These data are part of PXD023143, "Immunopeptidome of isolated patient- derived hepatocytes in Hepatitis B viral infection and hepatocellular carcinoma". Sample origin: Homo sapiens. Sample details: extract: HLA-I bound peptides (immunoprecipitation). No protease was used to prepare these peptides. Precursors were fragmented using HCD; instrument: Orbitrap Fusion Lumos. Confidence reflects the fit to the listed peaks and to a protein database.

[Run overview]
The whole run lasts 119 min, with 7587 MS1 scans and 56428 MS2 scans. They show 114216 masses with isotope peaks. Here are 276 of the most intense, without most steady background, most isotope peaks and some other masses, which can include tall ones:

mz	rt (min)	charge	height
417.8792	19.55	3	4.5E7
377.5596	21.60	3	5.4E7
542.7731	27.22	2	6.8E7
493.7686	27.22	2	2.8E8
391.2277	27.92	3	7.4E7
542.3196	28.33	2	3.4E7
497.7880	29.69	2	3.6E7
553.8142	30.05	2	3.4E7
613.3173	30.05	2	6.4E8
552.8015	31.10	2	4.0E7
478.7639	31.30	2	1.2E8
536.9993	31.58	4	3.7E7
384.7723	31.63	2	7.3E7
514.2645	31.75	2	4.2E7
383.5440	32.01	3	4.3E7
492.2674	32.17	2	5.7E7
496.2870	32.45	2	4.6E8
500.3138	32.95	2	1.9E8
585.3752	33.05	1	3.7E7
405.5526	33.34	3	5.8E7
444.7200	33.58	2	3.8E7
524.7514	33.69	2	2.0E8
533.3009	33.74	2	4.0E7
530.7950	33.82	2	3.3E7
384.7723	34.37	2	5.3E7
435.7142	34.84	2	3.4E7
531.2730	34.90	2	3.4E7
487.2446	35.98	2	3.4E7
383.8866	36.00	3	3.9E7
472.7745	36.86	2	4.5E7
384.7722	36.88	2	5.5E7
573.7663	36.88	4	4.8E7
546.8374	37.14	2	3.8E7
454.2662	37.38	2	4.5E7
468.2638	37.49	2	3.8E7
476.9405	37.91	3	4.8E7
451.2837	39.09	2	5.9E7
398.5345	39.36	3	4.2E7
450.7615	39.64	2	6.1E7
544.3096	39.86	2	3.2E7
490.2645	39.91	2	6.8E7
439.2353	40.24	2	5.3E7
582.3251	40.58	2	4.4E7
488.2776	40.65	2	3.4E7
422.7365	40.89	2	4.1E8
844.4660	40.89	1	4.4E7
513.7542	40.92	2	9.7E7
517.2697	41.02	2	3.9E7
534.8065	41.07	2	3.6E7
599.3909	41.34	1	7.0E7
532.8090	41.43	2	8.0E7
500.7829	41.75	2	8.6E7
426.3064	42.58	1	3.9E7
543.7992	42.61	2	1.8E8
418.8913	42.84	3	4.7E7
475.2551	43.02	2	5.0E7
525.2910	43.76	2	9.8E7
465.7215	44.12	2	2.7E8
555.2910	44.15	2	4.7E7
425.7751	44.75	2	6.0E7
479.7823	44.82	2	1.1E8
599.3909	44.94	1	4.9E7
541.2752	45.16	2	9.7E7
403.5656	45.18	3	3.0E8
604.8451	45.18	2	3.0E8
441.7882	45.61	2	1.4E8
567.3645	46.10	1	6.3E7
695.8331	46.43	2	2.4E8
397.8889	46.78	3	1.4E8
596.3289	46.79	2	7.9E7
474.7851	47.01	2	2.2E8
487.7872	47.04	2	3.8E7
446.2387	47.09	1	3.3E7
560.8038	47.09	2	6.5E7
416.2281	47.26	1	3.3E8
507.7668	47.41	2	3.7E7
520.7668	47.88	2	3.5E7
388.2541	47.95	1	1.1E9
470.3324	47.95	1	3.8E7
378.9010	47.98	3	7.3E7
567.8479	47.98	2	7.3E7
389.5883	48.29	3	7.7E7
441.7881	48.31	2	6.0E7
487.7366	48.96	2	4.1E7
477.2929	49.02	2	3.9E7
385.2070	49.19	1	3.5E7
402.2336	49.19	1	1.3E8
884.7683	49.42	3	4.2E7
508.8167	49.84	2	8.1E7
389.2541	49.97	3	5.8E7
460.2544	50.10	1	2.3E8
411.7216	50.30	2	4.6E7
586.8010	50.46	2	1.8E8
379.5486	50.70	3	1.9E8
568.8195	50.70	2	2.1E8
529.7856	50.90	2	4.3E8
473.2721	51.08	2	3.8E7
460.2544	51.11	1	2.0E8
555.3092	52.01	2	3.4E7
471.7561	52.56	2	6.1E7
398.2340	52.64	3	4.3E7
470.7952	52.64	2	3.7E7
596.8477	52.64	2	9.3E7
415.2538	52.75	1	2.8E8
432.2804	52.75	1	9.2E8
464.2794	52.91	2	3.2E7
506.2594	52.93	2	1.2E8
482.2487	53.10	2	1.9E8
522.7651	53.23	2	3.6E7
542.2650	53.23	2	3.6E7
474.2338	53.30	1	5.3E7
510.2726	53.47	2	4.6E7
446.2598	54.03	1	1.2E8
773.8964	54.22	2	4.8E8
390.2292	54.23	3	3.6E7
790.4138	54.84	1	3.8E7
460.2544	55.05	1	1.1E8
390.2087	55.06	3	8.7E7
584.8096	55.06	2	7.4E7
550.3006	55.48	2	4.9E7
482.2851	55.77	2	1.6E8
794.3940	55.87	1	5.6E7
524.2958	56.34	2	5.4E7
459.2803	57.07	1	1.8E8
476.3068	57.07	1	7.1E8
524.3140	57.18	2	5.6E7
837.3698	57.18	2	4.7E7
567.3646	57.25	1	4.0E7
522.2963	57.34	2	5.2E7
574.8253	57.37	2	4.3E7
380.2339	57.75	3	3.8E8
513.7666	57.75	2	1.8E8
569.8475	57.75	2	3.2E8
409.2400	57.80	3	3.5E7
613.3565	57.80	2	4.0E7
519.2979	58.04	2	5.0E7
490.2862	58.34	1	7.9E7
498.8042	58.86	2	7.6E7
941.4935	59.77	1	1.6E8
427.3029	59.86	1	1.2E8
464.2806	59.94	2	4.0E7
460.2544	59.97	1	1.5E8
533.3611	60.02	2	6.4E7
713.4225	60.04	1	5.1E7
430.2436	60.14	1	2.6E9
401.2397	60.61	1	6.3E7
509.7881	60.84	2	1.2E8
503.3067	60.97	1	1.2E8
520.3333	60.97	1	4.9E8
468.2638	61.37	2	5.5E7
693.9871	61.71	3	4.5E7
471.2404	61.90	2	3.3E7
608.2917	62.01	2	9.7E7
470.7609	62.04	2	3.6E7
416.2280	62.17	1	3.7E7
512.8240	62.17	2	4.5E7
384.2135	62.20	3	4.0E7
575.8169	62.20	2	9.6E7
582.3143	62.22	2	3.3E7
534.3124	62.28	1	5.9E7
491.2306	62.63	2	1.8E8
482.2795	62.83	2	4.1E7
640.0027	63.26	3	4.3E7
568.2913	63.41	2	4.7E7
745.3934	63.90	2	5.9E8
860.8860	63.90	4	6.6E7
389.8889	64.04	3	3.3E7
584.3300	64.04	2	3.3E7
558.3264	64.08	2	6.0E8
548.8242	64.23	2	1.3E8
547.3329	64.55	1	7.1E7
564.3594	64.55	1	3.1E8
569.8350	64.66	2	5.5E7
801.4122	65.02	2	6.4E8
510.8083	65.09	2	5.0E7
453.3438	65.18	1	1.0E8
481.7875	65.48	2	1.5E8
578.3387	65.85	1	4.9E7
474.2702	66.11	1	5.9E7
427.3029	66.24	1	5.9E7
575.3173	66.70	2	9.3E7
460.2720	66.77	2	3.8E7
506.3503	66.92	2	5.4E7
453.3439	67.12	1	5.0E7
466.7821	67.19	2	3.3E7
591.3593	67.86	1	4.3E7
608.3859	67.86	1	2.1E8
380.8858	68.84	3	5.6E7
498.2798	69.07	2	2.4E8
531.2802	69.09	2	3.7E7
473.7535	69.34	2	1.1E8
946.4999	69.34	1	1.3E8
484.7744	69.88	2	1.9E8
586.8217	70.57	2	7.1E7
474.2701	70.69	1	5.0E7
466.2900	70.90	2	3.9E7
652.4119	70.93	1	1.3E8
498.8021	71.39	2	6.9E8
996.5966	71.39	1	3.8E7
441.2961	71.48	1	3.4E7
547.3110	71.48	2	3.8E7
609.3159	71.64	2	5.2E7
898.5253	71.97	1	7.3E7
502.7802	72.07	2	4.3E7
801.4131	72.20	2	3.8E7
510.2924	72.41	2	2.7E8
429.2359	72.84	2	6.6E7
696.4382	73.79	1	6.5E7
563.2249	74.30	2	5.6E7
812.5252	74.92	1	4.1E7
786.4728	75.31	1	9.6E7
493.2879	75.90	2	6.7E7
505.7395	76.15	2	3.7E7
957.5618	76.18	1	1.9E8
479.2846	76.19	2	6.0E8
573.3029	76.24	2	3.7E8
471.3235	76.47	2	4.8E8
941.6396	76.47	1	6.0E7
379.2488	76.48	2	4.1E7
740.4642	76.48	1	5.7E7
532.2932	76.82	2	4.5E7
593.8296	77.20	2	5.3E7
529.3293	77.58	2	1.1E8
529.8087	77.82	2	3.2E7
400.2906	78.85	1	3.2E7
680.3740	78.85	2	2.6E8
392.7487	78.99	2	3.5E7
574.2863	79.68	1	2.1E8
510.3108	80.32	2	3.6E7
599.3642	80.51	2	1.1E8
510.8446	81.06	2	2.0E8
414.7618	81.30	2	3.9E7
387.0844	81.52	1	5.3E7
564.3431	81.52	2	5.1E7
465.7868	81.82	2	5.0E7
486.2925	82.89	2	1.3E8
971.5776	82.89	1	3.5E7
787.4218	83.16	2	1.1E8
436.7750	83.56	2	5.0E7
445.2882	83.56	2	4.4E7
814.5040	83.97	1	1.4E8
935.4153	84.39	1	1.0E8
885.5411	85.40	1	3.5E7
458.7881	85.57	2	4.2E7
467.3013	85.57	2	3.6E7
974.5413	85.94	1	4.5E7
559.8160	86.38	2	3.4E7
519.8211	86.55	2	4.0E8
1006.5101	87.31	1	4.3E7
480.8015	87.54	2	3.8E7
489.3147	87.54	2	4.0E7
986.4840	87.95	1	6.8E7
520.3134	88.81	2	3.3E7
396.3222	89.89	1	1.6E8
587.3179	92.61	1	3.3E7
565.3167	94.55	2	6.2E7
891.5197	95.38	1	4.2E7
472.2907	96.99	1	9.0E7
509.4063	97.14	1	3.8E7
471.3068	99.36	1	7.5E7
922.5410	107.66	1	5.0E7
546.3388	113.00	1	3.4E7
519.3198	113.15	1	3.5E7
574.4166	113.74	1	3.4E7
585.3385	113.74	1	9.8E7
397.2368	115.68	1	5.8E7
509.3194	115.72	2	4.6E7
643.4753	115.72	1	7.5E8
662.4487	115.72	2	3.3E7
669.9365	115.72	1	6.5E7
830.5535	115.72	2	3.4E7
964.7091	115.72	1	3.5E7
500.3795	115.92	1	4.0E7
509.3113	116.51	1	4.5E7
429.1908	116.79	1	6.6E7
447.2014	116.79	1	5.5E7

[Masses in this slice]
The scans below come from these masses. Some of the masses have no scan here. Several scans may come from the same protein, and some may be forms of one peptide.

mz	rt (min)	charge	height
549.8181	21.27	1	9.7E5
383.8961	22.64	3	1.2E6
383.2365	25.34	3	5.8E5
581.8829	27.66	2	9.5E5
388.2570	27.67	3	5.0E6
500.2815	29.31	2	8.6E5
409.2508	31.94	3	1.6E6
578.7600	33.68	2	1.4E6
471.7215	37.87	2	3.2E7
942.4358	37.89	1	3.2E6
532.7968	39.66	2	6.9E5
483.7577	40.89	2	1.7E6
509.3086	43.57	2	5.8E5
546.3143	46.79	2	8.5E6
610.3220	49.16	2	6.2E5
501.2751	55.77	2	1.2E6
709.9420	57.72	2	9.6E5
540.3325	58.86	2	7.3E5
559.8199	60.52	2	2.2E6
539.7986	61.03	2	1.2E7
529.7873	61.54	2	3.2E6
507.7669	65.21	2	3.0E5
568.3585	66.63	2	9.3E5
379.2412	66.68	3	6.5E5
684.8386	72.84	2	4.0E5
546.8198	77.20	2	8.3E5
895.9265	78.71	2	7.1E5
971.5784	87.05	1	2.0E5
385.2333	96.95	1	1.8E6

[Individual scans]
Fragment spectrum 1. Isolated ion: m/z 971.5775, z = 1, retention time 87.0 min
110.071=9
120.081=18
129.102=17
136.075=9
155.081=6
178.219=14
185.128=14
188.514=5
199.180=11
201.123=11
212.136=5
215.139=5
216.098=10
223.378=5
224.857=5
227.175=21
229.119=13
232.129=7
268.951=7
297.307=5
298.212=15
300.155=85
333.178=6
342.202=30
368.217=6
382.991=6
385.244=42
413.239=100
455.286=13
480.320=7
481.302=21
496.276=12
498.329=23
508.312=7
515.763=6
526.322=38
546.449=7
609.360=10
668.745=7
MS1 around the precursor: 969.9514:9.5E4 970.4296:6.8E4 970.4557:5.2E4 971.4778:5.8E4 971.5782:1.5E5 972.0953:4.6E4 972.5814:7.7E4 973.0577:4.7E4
Ranked matches:
- ALDILITNV | 0.65
- AEVLILNSI | 0.30
Identified fragments, assuming the first: 232.13: y2+, 333.18: y3+, 185.13: b2+, 300.16: b3+, 413.24: b4+, 526.32: b5+, 508.31: b5-H2O+, 385.24: a4+, 498.33: a5+, 199.18: internal IL-CO, 201.12: internal LD-CO, 215.14: internal IT, 216.10: internal TN, 227.18: internal IL, 229.12: internal LD, 342.20: internal LDI, 455.29: internal LDIL

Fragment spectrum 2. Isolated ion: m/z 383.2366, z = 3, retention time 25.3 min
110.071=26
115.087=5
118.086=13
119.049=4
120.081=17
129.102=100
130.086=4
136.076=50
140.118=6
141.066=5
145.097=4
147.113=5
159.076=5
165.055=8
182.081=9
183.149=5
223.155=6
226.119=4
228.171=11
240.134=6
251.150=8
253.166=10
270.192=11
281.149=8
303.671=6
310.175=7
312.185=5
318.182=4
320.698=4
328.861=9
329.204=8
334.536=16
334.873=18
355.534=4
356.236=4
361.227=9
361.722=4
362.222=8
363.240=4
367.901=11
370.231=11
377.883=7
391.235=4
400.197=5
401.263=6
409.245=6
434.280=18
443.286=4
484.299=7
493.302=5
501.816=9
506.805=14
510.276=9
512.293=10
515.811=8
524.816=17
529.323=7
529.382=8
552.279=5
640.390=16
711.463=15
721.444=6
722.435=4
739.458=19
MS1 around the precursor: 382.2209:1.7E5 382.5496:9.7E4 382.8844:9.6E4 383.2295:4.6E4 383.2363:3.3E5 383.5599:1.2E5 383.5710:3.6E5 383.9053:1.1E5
Ranked matches:
- LRNQKVKYV | 0.99
Identified fragments: 118.09: y1+, 281.15: y2+, 409.25: y3+, 270.19: b2+, 512.29: b4+, 640.39: b5+, 320.70: b5++, 739.46: b6+, 370.23: b6++, 434.28: b7++, 515.81: b8++, 391.24: y3-H2O+, 253.17: b2-NH3+, 312.19: b5-NH3++, 721.44: b6-H2O+, 722.44: b6-NH3+, 361.23: b6-H2O++, 361.72: b6-NH3++, 506.81: b8-H2O++, 356.24: a3+, 484.30: a4+, 711.46: a6+, 136.08: immonium Y

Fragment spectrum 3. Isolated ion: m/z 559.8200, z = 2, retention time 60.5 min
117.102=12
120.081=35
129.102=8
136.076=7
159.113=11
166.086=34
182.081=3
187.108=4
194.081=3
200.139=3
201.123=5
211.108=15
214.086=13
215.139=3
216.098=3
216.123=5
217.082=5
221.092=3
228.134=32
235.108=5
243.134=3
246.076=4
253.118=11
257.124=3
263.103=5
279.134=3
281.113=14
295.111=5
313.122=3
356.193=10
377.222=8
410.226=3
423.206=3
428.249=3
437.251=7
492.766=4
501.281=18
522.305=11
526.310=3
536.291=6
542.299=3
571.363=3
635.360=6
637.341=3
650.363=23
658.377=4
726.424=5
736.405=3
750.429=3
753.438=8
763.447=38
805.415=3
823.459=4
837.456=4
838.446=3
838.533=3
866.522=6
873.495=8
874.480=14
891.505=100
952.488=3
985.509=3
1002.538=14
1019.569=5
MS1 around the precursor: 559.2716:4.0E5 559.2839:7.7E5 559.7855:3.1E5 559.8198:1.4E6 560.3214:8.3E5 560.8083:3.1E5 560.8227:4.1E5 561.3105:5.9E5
Ranked matches:
- VQQLQRLSF | 0.99
Identified fragments: 166.09: y1+, 253.12: y2+, 522.31: y4+, 650.36: y5+, 763.45: y6+, 891.51: y7+, 1019.57: y8+, 228.13: b2+, 356.19: b3+, 753.44: b6+, 377.22: b6++, 866.52: b7+, 235.11: y2-H2O+, 873.50: y7-H2O+, 874.48: y7-NH3+, 437.25: y7-H2O++, 1002.54: y8-NH3+, 501.28: y8-H2O++, 211.11: b2-NH3+, 736.41: b6-NH3+, 200.14: a2+, 201.12: internal LS, 257.12: internal QQ, 526.31: internal QLQR, 120.08: immonium F
Probably mixed in: FM(+15.99)KIVTTDF [z=2] - 281.11: y2+, 295.11: b2+, 423.21: b3+, 536.29: b4+, 635.36: b5+, 823.46: y7+, 837.46: b7+, 952.49: b8+

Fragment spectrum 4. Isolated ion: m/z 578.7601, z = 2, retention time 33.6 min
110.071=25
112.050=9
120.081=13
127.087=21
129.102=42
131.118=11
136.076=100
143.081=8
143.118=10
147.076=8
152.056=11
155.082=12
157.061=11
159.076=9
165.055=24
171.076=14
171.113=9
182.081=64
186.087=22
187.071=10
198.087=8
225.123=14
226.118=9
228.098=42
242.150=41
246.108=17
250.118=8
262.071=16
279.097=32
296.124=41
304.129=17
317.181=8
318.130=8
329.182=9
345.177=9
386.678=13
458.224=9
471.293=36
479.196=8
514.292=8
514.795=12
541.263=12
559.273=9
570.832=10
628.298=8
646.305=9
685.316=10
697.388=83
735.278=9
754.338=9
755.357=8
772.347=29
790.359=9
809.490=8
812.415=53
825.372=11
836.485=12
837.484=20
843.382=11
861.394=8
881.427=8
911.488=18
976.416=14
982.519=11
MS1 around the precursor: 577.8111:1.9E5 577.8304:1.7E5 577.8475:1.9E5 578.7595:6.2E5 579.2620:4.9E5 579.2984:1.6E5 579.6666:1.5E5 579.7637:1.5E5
Ranked matches:
- IQSETSGSANY | 0.99
Identified fragments: 182.08: y1+, 296.12: y2+, 242.15: b2+, 329.18: b3+, 458.22: b4+, 559.27: b5+, 646.31: b6+, 790.36: b8+, 861.39: b9+, 279.10: y2-NH3+, 225.12: b2-NH3+, 541.26: b5-H2O+, 628.30: b6-H2O+, 685.32: b7-H2O+, 772.35: b8-H2O+, 843.38: b9-H2O+, 228.10: internal TSG-H2O, 246.11: internal TSG, 318.13: internal SET, 136.08: immonium Y

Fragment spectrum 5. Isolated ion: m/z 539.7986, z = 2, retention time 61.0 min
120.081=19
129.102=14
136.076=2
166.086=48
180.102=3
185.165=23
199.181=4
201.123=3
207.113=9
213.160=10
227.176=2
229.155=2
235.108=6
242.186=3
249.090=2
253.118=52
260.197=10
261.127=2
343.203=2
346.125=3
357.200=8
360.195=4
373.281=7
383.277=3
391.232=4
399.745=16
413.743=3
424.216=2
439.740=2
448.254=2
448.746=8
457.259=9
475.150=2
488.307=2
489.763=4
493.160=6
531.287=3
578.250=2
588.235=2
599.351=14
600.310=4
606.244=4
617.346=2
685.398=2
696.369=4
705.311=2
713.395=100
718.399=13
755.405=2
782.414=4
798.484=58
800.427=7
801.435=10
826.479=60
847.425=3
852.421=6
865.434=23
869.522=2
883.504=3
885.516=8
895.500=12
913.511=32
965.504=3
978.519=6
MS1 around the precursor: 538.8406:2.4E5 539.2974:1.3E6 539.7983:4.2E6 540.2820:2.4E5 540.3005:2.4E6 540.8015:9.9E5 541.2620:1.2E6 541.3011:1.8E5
Ranked matches:
- ILRTDNISF | 0.99
Identified fragments: 166.09: y1+, 253.12: y2+, 852.42: y7+, 965.50: y8+, 227.18: b2+, 383.28: b3+, 599.35: b5+, 713.40: b6+, 357.20: b6++, 826.48: b7+, 413.74: b7++, 913.51: b8+, 457.26: b8++, 235.11: y2-H2O+, 578.25: y5-NH3+, 696.37: b6-NH3+, 895.50: b8-H2O+, 448.25: b8-H2O++, 448.75: b8-NH3++, 199.18: a2+, 685.40: a6+, 798.48: a7+, 885.52: a8+, 531.29: precursor-NH3++, 201.12: internal IS, 120.08: immonium F
Probably mixed in: VLM(+15.99)TEDIKL [z=2] - 213.16: b2+, 260.20: y2+, 360.20: b3+, 373.28: y3+, 488.31: y4+, 617.35: y5+, 705.31: b6+, 718.40: y6+, 865.43: y7+, 978.52: y8+

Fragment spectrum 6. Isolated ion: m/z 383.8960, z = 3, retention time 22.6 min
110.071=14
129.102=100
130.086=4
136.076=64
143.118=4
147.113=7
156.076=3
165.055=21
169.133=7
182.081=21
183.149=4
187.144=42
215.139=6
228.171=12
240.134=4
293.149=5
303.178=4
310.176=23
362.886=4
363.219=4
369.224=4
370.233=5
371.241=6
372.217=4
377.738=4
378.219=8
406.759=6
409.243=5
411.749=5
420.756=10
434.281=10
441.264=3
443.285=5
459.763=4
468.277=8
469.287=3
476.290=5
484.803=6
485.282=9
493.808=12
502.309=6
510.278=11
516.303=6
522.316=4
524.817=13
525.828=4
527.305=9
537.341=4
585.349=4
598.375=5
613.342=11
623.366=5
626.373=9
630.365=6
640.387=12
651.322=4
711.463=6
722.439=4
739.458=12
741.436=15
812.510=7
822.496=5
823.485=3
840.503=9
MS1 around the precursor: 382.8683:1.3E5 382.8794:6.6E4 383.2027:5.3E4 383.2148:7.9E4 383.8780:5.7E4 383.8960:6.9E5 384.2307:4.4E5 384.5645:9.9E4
Ranked matches:
- TLRNQKVKY | 0.99
Identified fragments: 182.08: y1+, 310.18: y2+, 409.24: y3+, 537.34: y4+, 468.28: y7++, 524.82: y8++, 215.14: b2+, 371.24: b3+, 485.28: b4+, 613.34: b5+, 741.44: b6+, 840.50: b7+, 420.76: b7++, 484.80: b8++, 293.15: y2-NH3+, 459.76: y7-NH3++, 516.30: y8-NH3++, 822.50: b7-H2O+, 823.49: b7-NH3+, 411.75: b7-H2O++, 476.29: b8-NH3++, 187.14: a2+, 585.35: a5+, 812.51: a7+, 378.22: precursor-NH3+++, 228.17: internal KV, 527.31: internal RNQK, 136.08: immonium Y

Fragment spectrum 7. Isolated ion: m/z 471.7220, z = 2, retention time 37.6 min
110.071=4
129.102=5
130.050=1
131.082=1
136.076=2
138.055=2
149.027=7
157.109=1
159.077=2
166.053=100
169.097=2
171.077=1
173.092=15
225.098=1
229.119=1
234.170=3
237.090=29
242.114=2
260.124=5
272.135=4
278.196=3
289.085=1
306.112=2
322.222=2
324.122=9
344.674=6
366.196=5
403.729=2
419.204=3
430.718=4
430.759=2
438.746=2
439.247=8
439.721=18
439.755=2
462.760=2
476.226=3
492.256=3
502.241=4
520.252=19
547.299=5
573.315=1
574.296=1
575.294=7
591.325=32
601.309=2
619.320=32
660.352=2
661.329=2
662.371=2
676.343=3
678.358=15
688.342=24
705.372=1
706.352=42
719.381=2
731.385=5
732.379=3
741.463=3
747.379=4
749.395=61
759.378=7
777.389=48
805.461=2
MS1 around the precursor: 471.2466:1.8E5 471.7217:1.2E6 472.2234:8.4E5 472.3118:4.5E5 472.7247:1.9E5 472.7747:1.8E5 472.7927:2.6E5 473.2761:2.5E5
Ranked matches:
- RDFTVSAM(+15.99) | 0.99
Identified fragments: 166.05: y1+, 237.09: y2+, 324.12: y3+, 272.14: b2+, 419.20: b3+, 520.25: b4+, 619.32: b5+, 706.35: b6+, 777.39: b7+, 173.09: y2-CH4SO+, 260.12: y3-CH4SO+, 306.11: y3-H2O+, 502.24: b4-H2O+, 601.31: b5-H2O+, 688.34: b6-H2O+, 344.67: b6-H2O++, 759.38: b7-H2O+, 492.26: a4+, 591.33: a5+, 678.36: a6+, 749.40: a7+, 439.72: precursor-CH4SO++, 131.08: internal SA-CO, 159.08: internal SA

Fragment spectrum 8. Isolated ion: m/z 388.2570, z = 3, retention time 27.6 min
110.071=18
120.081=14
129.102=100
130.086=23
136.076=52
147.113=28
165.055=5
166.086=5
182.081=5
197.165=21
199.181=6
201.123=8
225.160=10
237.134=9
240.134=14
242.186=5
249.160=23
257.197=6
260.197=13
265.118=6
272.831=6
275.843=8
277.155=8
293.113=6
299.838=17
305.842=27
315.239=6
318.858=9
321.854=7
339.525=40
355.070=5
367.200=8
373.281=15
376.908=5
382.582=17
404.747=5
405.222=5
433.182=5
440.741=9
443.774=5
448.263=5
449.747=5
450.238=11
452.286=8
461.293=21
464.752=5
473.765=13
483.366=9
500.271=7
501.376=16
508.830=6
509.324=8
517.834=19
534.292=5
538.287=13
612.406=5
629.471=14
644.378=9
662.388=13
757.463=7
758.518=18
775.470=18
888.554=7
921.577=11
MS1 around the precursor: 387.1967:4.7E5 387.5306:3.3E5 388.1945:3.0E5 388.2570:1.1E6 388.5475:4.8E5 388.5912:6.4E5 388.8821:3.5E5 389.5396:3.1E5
Ranked matches:
- KLYEKKLLK | 0.99
Identified fragments: 147.11: y1+, 260.20: y2+, 373.28: y3+, 501.38: y4+, 629.47: y5+, 315.24: y5++, 758.52: y6+, 921.58: y7+, 461.29: y7++, 517.83: y8++, 242.19: b2+, 534.29: b4+, 662.39: b5+, 452.29: b7++, 508.83: b8++, 129.10: y1-H2O+, 130.09: y1-NH3+, 483.37: y4-H2O+, 509.32: y8-NH3++, 225.16: b2-NH3+, 644.38: b5-H2O+, 443.77: b7-NH3++, 382.58: precursor-NH3+++, 136.08: immonium Y

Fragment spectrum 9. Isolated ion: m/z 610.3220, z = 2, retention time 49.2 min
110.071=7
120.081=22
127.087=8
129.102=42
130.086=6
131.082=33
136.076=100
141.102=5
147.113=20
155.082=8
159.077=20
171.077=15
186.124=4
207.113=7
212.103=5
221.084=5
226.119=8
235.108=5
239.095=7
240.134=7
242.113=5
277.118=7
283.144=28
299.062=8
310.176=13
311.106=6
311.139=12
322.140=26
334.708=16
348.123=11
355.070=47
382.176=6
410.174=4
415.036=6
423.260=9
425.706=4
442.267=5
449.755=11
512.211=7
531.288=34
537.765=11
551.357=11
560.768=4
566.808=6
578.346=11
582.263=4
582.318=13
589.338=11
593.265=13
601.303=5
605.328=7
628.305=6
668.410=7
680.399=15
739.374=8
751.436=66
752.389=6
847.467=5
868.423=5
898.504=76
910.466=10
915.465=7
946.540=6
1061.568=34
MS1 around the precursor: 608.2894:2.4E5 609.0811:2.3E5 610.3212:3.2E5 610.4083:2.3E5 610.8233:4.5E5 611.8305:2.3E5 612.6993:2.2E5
Ranked matches:
- SAYFAEKLYK | 0.99
Identified fragments: 147.11: y1+, 310.18: y2+, 423.26: y3+, 551.36: y4+, 680.40: y5+, 751.44: y6+, 898.50: y7+, 449.76: y7++, 1061.57: y8+, 531.29: y8++, 566.81: y9++, 159.08: b2+, 322.14: b3+, 910.47: b8+, 129.10: y1-H2O+, 130.09: y1-NH3+, 131.08: a2+, 207.11: internal AY-CO, 235.11: internal AY, 283.14: internal YF-CO, 311.14: internal YF, 382.18: internal AYF, 442.27: internal AEKL, 120.08: immonium F, 136.08: immonium Y

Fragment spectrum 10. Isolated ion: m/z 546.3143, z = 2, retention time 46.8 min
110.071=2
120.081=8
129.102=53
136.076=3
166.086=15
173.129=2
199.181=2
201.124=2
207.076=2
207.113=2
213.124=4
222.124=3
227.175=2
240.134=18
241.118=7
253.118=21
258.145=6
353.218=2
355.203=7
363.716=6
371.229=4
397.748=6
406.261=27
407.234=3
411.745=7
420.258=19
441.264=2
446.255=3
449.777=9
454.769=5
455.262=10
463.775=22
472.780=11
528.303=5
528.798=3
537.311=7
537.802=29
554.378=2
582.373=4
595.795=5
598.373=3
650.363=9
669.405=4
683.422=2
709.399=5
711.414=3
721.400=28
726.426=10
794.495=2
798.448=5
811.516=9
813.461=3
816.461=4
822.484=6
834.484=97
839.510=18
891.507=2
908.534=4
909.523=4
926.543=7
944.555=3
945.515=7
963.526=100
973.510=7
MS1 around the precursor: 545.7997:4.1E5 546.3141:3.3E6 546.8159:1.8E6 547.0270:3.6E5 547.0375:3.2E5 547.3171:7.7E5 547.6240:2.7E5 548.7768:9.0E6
Ranked matches:
- KELARQISF | 0.99
Identified fragments: 166.09: y1+, 253.12: y2+, 650.36: y5+, 721.40: y6+, 834.48: y7+, 963.53: y8+, 258.15: b2+, 371.23: b3+, 598.37: b5+, 726.43: b6+, 363.72: b6++, 839.51: b7+, 420.26: b7++, 926.54: b8+, 463.78: b8++, 945.52: y8-H2O+, 240.13: b2-H2O+, 241.12: b2-NH3+, 353.22: b3-H2O+, 213.12: b4-NH3++, 709.40: b6-NH3+, 355.20: b6-NH3++, 822.48: b7-NH3+, 411.75: b7-NH3++, 908.53: b8-H2O+, 909.52: b8-NH3+, 454.77: b8-H2O++, 455.26: b8-NH3++, 811.52: a7+, 537.31: precursor-H2O++, 537.80: precursor-NH3++, 173.13: internal IS-CO, 201.12: internal IS, 120.08: immonium F

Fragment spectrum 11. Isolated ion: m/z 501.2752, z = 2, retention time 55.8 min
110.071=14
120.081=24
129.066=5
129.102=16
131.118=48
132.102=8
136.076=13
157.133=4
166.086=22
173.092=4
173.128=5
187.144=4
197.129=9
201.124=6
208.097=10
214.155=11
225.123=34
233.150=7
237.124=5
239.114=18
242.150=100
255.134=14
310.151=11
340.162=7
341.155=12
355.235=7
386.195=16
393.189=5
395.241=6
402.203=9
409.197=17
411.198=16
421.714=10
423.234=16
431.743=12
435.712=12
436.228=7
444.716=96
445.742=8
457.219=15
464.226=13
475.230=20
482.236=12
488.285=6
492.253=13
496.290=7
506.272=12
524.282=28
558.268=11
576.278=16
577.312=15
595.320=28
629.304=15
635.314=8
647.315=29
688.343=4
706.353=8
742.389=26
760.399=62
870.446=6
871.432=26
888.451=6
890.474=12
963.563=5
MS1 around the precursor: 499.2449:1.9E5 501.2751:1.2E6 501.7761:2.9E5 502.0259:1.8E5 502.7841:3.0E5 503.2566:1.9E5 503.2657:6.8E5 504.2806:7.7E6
Ranked matches:
- LQIATHTAF | 0.99
Identified fragments: 166.09: y1+, 237.12: y2+, 475.23: y4+, 576.28: y5+, 647.32: y6+, 760.40: y7+, 888.45: y8+, 242.15: b2+, 355.24: b3+, 457.22: y4-H2O+, 558.27: y5-H2O+, 629.30: y6-H2O+, 742.39: y7-H2O+, 870.45: y8-H2O+, 871.43: y8-NH3+, 225.12: b2-NH3+, 214.16: a2+, 173.09: internal AT, 239.11: internal TH, 310.15: internal ATH, 340.16: internal THT, 411.20: internal ATHT, 423.23: internal IATH, 110.07: immonium H, 120.08: immonium F

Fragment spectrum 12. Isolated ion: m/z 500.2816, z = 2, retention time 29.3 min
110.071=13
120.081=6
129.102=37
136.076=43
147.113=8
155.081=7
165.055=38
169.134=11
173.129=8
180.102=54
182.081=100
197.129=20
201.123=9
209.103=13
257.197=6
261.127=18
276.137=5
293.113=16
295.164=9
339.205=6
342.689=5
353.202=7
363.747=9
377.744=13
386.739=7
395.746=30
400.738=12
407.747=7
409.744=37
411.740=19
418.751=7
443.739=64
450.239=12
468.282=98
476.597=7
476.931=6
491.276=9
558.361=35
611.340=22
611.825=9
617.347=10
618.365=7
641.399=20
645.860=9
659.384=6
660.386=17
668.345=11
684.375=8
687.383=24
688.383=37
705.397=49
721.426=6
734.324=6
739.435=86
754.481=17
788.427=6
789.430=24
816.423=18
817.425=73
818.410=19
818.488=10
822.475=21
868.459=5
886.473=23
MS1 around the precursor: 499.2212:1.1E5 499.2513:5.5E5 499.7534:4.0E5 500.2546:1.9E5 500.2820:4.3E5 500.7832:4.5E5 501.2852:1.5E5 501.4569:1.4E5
Ranked matches:
- IM(+15.99)KKTSLY | 0.50
- IM(+15.99)KKTSIY | 0.50
Identified fragments, assuming the first: 182.08: y1+, 295.16: y2+, 611.34: y5+, 739.44: y6+, 886.47: y7+, 443.74: y7++, 261.13: b2+, 618.37: b5+, 705.40: b6+, 353.20: b6++, 818.49: b7+, 409.74: b7++, 721.43: y6-H2O+, 822.48: y7-CH4SO+, 868.46: y7-H2O+, 411.74: y7-CH4SO++, 197.13: b2-CH4SO+, 641.40: b6-CH4SO+, 687.38: b6-H2O+, 754.48: b7-CH4SO+, 400.74: b7-H2O++, 468.28: precursor-CH4SO++, 491.28: precursor-H2O++, 173.13: internal SL-CO, 201.12: internal SL, 257.20: internal KK, 276.14: internal M(+15.99)K, 136.08: immonium Y

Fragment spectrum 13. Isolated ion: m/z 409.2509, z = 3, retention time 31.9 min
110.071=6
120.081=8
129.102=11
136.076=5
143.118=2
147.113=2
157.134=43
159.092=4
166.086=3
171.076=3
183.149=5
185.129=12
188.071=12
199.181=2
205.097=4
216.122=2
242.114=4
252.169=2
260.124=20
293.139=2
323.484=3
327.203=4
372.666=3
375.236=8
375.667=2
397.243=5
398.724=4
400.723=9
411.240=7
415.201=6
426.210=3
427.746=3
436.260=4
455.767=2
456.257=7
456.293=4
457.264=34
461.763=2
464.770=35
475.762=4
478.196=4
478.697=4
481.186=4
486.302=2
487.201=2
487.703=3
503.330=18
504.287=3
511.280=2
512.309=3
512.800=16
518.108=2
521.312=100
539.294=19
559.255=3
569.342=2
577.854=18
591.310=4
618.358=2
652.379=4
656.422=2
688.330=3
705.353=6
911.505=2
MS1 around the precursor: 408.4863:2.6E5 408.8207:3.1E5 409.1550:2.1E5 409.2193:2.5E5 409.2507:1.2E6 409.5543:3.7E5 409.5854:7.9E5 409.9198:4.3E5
Ranked matches:
- ALLGPRDTRVK | 0.99
Identified fragments: 147.11: y1+, 503.33: y4+, 252.17: y4++, 618.36: y5+, 436.26: y7++, 464.77: y8++, 521.31: y9++, 577.85: y10++, 185.13: b2+, 129.10: y1-H2O+, 486.30: y4-NH3+, 427.75: y7-NH3++, 911.51: y8-NH3+, 455.77: y8-H2O++, 456.26: y8-NH3++, 512.31: y9-H2O++, 512.80: y9-NH3++, 569.34: y10-NH3++, 157.13: a2+, 426.21: internal GPRD

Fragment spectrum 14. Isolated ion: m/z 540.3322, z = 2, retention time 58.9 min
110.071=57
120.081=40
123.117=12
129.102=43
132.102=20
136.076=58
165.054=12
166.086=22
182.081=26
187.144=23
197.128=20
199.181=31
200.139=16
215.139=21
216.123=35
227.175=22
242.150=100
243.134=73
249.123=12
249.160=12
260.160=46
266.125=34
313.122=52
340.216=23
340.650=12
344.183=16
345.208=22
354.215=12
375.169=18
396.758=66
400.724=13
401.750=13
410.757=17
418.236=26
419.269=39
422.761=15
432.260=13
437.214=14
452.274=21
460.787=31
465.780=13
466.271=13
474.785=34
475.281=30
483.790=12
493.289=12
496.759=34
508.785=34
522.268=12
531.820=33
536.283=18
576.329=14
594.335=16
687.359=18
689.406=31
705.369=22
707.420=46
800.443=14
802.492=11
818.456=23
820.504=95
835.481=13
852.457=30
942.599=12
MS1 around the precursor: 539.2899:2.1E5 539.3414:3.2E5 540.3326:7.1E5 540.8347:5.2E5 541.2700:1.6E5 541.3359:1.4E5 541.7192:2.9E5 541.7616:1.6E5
Ranked matches:
- HQKVTLLQL | 0.99
Identified fragments: 132.10: y1+, 260.16: y2+, 942.60: y8+, 266.13: b2+, 493.29: b4+, 594.34: b5+, 707.42: b6+, 354.22: b6++, 820.50: b7+, 410.76: b7++, 474.79: b8++, 242.15: y2-H2O+, 243.13: y2-NH3+, 475.28: b4-H2O+, 576.33: b5-H2O+, 689.41: b6-H2O+, 345.21: b6-H2O++, 802.49: b7-H2O+, 401.75: b7-H2O++, 465.78: b8-H2O++, 466.27: b8-NH3++, 531.82: precursor-NH3++, 110.07: immonium H

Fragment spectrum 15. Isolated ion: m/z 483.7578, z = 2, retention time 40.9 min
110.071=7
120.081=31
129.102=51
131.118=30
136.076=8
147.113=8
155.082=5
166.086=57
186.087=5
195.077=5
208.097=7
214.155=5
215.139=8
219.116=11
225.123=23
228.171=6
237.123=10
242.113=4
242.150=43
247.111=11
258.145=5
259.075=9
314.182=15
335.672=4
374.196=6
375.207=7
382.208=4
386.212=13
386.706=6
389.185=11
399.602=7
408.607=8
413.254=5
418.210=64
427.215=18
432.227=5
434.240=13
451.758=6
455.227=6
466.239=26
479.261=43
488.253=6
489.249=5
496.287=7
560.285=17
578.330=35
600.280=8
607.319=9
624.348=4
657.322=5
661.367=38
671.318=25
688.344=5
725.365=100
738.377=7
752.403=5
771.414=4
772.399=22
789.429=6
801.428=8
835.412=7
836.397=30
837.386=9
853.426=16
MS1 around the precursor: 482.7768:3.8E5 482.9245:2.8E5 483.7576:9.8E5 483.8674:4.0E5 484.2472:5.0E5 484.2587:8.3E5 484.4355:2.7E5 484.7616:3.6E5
Ranked matches:
- IQM(+15.99)VKGGAF | 0.99
Identified fragments: 166.09: y1+, 237.12: y2+, 479.26: y5+, 578.33: y6+, 725.37: y7+, 853.43: y8+, 427.22: y8++, 242.15: b2+, 389.19: b3+, 488.25: b4+, 801.43: b8+, 661.37: y7-CH4SO+, 789.43: y8-CH4SO+, 836.40: y8-NH3+, 225.12: b2-NH3+, 214.16: a2+, 451.76: precursor-CH4SO++, 186.09: internal GGA, 219.12: internal M(+15.99)V-CO, 228.17: internal VK, 247.11: internal M(+15.99)V, 314.18: internal KGGA, 375.21: internal M(+15.99)VK, 432.23: internal M(+15.99)VKG, 120.08: immonium F

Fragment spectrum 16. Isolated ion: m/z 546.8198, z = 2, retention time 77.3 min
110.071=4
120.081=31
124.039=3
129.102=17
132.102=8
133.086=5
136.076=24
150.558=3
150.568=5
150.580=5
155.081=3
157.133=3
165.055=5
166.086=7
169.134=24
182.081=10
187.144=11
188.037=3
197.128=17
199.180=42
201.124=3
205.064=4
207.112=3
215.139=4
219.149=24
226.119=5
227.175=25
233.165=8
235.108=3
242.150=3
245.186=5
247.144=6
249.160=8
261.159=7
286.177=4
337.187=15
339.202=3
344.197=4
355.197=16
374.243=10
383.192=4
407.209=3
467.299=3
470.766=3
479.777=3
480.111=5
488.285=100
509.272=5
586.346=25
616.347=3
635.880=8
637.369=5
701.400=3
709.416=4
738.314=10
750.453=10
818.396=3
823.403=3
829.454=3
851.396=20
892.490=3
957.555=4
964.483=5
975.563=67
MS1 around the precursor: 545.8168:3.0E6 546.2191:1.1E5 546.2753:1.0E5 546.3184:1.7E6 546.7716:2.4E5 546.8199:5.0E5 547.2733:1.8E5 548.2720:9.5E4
Ranked matches: none found

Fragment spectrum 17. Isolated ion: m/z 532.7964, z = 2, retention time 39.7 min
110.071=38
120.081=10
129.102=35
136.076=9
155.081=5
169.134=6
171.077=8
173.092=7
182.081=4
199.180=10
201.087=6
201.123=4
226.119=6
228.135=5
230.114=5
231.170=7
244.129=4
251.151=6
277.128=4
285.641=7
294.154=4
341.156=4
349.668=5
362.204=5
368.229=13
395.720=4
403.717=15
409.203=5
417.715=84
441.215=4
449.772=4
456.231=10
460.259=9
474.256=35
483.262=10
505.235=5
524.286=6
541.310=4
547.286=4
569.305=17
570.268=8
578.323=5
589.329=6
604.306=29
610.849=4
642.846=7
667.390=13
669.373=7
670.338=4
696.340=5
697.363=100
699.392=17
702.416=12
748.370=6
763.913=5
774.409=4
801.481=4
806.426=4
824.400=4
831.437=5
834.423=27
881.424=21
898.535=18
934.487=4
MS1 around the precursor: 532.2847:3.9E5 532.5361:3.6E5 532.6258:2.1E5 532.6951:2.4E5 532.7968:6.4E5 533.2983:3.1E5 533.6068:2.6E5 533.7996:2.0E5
Ranked matches:
- RESPVQHLV | 0.75
Identified fragments: 231.17: y2+, 368.23: y3+, 569.31: b5+, 697.36: b6+, 834.42: b7+, 417.72: b7++, 474.26: b8++, 409.20: b7-NH3++, 541.31: a5+, 669.37: a6+, 806.43: a7+, 524.29: precursor-NH3++, 228.14: internal VQ, 251.15: internal HL, 110.07: immonium H

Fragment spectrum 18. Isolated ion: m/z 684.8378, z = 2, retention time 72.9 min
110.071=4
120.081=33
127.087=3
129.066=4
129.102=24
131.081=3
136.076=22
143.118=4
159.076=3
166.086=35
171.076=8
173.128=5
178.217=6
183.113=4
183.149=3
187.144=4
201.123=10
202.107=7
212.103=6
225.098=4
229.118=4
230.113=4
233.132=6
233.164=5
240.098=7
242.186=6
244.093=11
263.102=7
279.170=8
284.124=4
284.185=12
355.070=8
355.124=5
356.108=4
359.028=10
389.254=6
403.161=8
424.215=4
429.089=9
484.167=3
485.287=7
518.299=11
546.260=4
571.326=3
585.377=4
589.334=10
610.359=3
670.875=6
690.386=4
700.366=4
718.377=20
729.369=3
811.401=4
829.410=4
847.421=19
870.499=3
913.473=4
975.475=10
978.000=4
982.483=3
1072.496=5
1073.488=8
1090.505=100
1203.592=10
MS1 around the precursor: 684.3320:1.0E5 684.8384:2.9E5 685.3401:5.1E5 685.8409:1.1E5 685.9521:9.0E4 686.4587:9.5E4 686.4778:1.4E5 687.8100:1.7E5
Ranked matches:
- KLFEAEEQDLF | 0.99
Identified fragments: 166.09: y1+, 279.17: y2+, 242.19: b2+, 389.25: b3+, 518.30: b4+, 589.33: b5+, 718.38: b6+, 847.42: b7+, 424.22: b7++, 975.48: b8+, 1090.51: b9+, 1203.59: b10+, 571.33: b5-H2O+, 700.37: b6-H2O+, 829.41: b7-H2O+, 1072.50: b9-H2O+, 1073.49: b9-NH3+, 690.39: a6+, 201.12: internal DL-CO, 229.12: internal DL, 244.09: internal QD, 120.08: immonium F

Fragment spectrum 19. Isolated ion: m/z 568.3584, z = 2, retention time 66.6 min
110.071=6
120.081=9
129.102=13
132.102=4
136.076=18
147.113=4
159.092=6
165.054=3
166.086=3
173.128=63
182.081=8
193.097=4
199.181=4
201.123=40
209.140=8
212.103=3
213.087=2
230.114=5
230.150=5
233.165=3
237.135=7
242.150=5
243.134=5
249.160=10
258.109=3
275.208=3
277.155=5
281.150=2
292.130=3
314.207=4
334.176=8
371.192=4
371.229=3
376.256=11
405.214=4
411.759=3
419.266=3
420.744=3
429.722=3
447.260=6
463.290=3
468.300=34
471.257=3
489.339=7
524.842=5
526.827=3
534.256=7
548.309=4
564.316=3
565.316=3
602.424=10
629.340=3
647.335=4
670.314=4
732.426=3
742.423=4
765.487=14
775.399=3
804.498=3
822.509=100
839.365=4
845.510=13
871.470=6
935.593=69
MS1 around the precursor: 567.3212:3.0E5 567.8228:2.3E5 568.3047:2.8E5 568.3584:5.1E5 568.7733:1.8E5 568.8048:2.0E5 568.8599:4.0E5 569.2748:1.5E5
Ranked matches:
- SLIGYLITKK | 0.99
Identified fragments: 147.11: y1+, 275.21: y2+, 376.26: y3+, 489.34: y4+, 602.42: y5+, 765.49: y6+, 822.51: y7+, 411.76: y7++, 935.59: y8+, 468.30: y8++, 524.84: y9++, 201.12: b2+, 314.21: b3+, 371.23: b4+, 129.10: y1-H2O+, 804.50: y7-H2O+, 173.13: a2+, 230.15: internal TK, 249.16: internal YL-CO, 277.16: internal YL, 334.18: internal IGY, 447.26: internal LIGY, 136.08: immonium Y

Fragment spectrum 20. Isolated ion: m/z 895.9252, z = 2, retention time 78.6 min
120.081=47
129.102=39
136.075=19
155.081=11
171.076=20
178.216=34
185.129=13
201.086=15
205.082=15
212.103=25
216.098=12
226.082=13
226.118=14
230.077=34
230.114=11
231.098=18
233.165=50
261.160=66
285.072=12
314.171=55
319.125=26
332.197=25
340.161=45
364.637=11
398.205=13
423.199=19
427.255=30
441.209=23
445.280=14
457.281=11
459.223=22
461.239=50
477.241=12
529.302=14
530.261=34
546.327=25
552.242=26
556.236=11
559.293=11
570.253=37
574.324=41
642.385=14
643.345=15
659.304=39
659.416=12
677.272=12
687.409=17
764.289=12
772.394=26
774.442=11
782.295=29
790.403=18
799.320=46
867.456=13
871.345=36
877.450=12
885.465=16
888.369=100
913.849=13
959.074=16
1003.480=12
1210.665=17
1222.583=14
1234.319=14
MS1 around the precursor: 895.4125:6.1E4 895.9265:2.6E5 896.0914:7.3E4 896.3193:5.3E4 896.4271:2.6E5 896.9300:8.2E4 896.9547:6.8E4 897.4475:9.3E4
Ranked matches:
- FLAELLSEPNQTENDA | 0.99
Identified fragments: 205.08: y2+, 319.13: y3+, 677.27: y6+, 888.37: y8+, 261.16: b2+, 332.20: b3+, 461.24: b4+, 574.32: b5+, 687.41: b6+, 774.44: b7+, 871.35: y8-NH3+, 885.47: b8-H2O+, 233.17: a2+, 546.33: a5+, 659.42: a6+, 314.17: internal LAE, 340.16: internal PNQ, 427.26: internal LAEL, 441.21: internal PNQT, 570.25: internal PNQTE, 120.08: immonium F

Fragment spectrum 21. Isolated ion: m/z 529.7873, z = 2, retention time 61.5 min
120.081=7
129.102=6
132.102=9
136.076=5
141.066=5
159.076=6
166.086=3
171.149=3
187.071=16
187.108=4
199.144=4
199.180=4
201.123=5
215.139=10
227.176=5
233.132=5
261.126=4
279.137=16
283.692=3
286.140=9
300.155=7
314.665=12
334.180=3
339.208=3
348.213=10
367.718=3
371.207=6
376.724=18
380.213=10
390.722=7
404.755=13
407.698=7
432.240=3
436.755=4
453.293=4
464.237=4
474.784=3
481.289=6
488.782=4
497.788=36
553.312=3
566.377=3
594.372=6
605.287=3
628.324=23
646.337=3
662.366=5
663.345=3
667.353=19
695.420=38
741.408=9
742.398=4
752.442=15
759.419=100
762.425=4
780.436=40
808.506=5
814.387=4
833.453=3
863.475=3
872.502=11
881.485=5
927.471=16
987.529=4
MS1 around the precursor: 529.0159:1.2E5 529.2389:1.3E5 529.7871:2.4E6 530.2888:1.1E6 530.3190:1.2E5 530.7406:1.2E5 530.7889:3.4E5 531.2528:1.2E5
Ranked matches:
- ADLPRNIM(+15.99)L | 0.99
Identified fragments: 132.10: y1+, 279.14: y2+, 662.37: y5+, 759.42: y6+, 380.21: y6++, 872.50: y7+, 436.76: y7++, 987.53: y8+, 187.07: b2+, 300.16: b3+, 553.31: b5+, 667.35: b6+, 334.18: b6++, 780.44: b7+, 390.72: b7++, 927.47: b8+, 464.24: b8++, 215.14: y2-CH4SO+, 261.13: y2-H2O+, 695.42: y6-CH4SO+, 742.40: y6-NH3+, 348.21: y6-CH4SO++, 808.51: y7-CH4SO+, 404.76: y7-CH4SO++, 762.43: b7-H2O+, 863.48: b8-CH4SO+, 159.08: a2+, 752.44: a7+, 497.79: precursor-CH4SO++, 481.29: internal LPRN, 628.32: internal PRNIM(+15.99)

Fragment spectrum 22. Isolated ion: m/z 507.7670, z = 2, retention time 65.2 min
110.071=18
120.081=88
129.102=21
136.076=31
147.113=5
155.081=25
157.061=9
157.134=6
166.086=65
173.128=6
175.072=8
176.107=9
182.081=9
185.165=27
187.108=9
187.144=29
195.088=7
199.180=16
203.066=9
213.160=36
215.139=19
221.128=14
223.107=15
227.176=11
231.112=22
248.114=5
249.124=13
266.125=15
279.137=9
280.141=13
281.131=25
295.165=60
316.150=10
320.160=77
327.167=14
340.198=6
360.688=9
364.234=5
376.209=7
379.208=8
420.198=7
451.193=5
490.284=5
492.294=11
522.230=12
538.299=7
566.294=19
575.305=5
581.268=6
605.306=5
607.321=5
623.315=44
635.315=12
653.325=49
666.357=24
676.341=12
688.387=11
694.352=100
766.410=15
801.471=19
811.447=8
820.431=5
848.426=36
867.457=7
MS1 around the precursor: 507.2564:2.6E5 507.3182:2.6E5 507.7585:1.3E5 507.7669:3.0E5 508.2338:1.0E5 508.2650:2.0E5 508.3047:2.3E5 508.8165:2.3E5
Ranked matches:
- FTLPTDHAL | 0.99
Identified fragments: 340.20: y3+, 653.33: y6+, 327.17: y6++, 766.41: y7+, 867.46: y8+, 249.12: b2+, 635.32: y6-H2O+, 231.11: b2-H2O+, 221.13: a2+, 451.19: internal PTDH, 522.23: internal PTDHA, 110.07: immonium H, 120.08: immonium F
Probably mixed in: SDLLHGAPGF [z=2] - 166.09: y1+, 203.07: b2+, 223.11: y2+, 316.15: b3+, 320.16: y3+, 566.29: b5+, 623.32: b6+, 694.35: b7+, 811.45: y8+, 848.43: b9+

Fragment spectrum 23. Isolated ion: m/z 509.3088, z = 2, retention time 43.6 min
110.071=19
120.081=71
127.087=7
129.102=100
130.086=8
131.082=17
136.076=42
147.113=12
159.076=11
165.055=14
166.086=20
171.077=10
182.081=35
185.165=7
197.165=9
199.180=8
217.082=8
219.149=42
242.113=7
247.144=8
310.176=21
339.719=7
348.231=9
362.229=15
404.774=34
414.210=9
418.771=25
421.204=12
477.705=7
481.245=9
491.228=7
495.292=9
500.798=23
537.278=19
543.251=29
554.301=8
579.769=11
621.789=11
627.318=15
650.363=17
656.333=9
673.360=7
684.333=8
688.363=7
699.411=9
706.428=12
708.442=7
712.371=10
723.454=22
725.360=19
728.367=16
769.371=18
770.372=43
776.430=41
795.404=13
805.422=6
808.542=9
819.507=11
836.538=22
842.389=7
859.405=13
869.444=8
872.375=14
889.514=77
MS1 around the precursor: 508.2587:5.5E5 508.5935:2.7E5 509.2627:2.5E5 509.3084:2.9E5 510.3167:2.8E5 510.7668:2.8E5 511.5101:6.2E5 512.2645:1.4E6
Ranked matches:
- KLERPVIY | 0.98
Identified fragments: 182.08: y1+, 776.43: y6+, 889.51: y7+, 723.45: b6+, 362.23: b6++, 836.54: b7+, 418.77: b7++, 706.43: b6-NH3+, 819.51: b7-NH3+, 808.54: a7+, 500.80: precursor-NH3++, 136.08: immonium Y

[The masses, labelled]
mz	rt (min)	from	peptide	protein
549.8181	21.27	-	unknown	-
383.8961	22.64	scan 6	TLRNQKVKY	MAOB
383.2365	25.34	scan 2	LRNQKVKYV	MAOB
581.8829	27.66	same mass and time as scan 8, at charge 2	KLYEKKLLK	TMPO (or a close relative)
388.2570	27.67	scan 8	KLYEKKLLK	TMPO (or a close relative)
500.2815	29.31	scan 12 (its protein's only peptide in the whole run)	IM(+15.99)KKTSLY (I or L uncertain)	CETN1 (or a close relative) (rests on one peptide)
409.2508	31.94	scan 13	ALLGPRDTRVK	ELOVL5
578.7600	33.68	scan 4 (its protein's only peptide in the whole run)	IQSETSGSANY	NFE2L2 (rests on one peptide)
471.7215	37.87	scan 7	RDFTVSAM(+15.99)	EIF4A1
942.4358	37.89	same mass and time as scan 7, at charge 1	RDFTVSAM(+15.99)	EIF4A1
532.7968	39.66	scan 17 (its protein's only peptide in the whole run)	RESPVQHLV (uncertain)	RPAP1, if the peptide is right (rests on one peptide)
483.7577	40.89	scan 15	IQM(+15.99)VKGGAF	EHD3
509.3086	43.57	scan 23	KLERPVIY	MAOB
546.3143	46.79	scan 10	KELARQISF	UBE2J1
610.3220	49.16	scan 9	SAYFAEKLYK	ANXA4
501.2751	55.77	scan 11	LQIATHTAF	TMPO
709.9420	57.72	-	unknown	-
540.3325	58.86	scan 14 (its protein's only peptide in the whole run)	HQKVTLLQL	NRIP1 (rests on one peptide)
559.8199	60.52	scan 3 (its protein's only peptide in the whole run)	VQQLQRLSF	MRPL43 (rests on one peptide)
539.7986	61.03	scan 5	ILRTDNISF	JAK1
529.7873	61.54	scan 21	ADLPRNIM(+15.99)L	LRRK2
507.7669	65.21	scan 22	FTLPTDHAL	STEAP3
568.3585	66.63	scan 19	SLIGYLITKK	LRRK2
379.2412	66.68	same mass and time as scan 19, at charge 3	SLIGYLITKK	LRRK2
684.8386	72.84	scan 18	KLFEAEEQDLF	EHD3 (or a close relative)
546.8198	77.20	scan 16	unknown	-
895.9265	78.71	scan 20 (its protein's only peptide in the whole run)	FLAELLSEPNQTENDA	SST (rests on one peptide)
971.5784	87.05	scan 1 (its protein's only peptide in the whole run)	ALDILITNV (uncertain)	TBPL1, if the peptide is right (rests on one peptide)
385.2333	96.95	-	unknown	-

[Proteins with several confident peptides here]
- Scans 2, 6 and 23: 3 peptides of Amine oxidase [flavin-containing] B (MAOB, P27338). These scans cover residues 45-54 and 230-237 of its 520 residues.
- Scans 8 and 11: 2 peptides of Lamina-associated polypeptide 2, isoform alpha (TMPO, P42166). These scans cover residues 140-148 and 580-588 of its 694 residues. 1 of the peptides could also come from a close relative.
- Scans 15 and 18: 2 peptides of EH domain-containing protein 3 (EHD3, Q9NZN3). These scans cover residues 269-279 and 406-414 of its 535 residues. 1 of the peptides could also come from a close relative.
- Scans 19 and 21: 2 peptides of Leucine-rich repeat serine/threonine-protein kinase 2 (LRRK2, Q5S007). These scans cover residues 608-617 and 1862-1870 of its 2527 residues.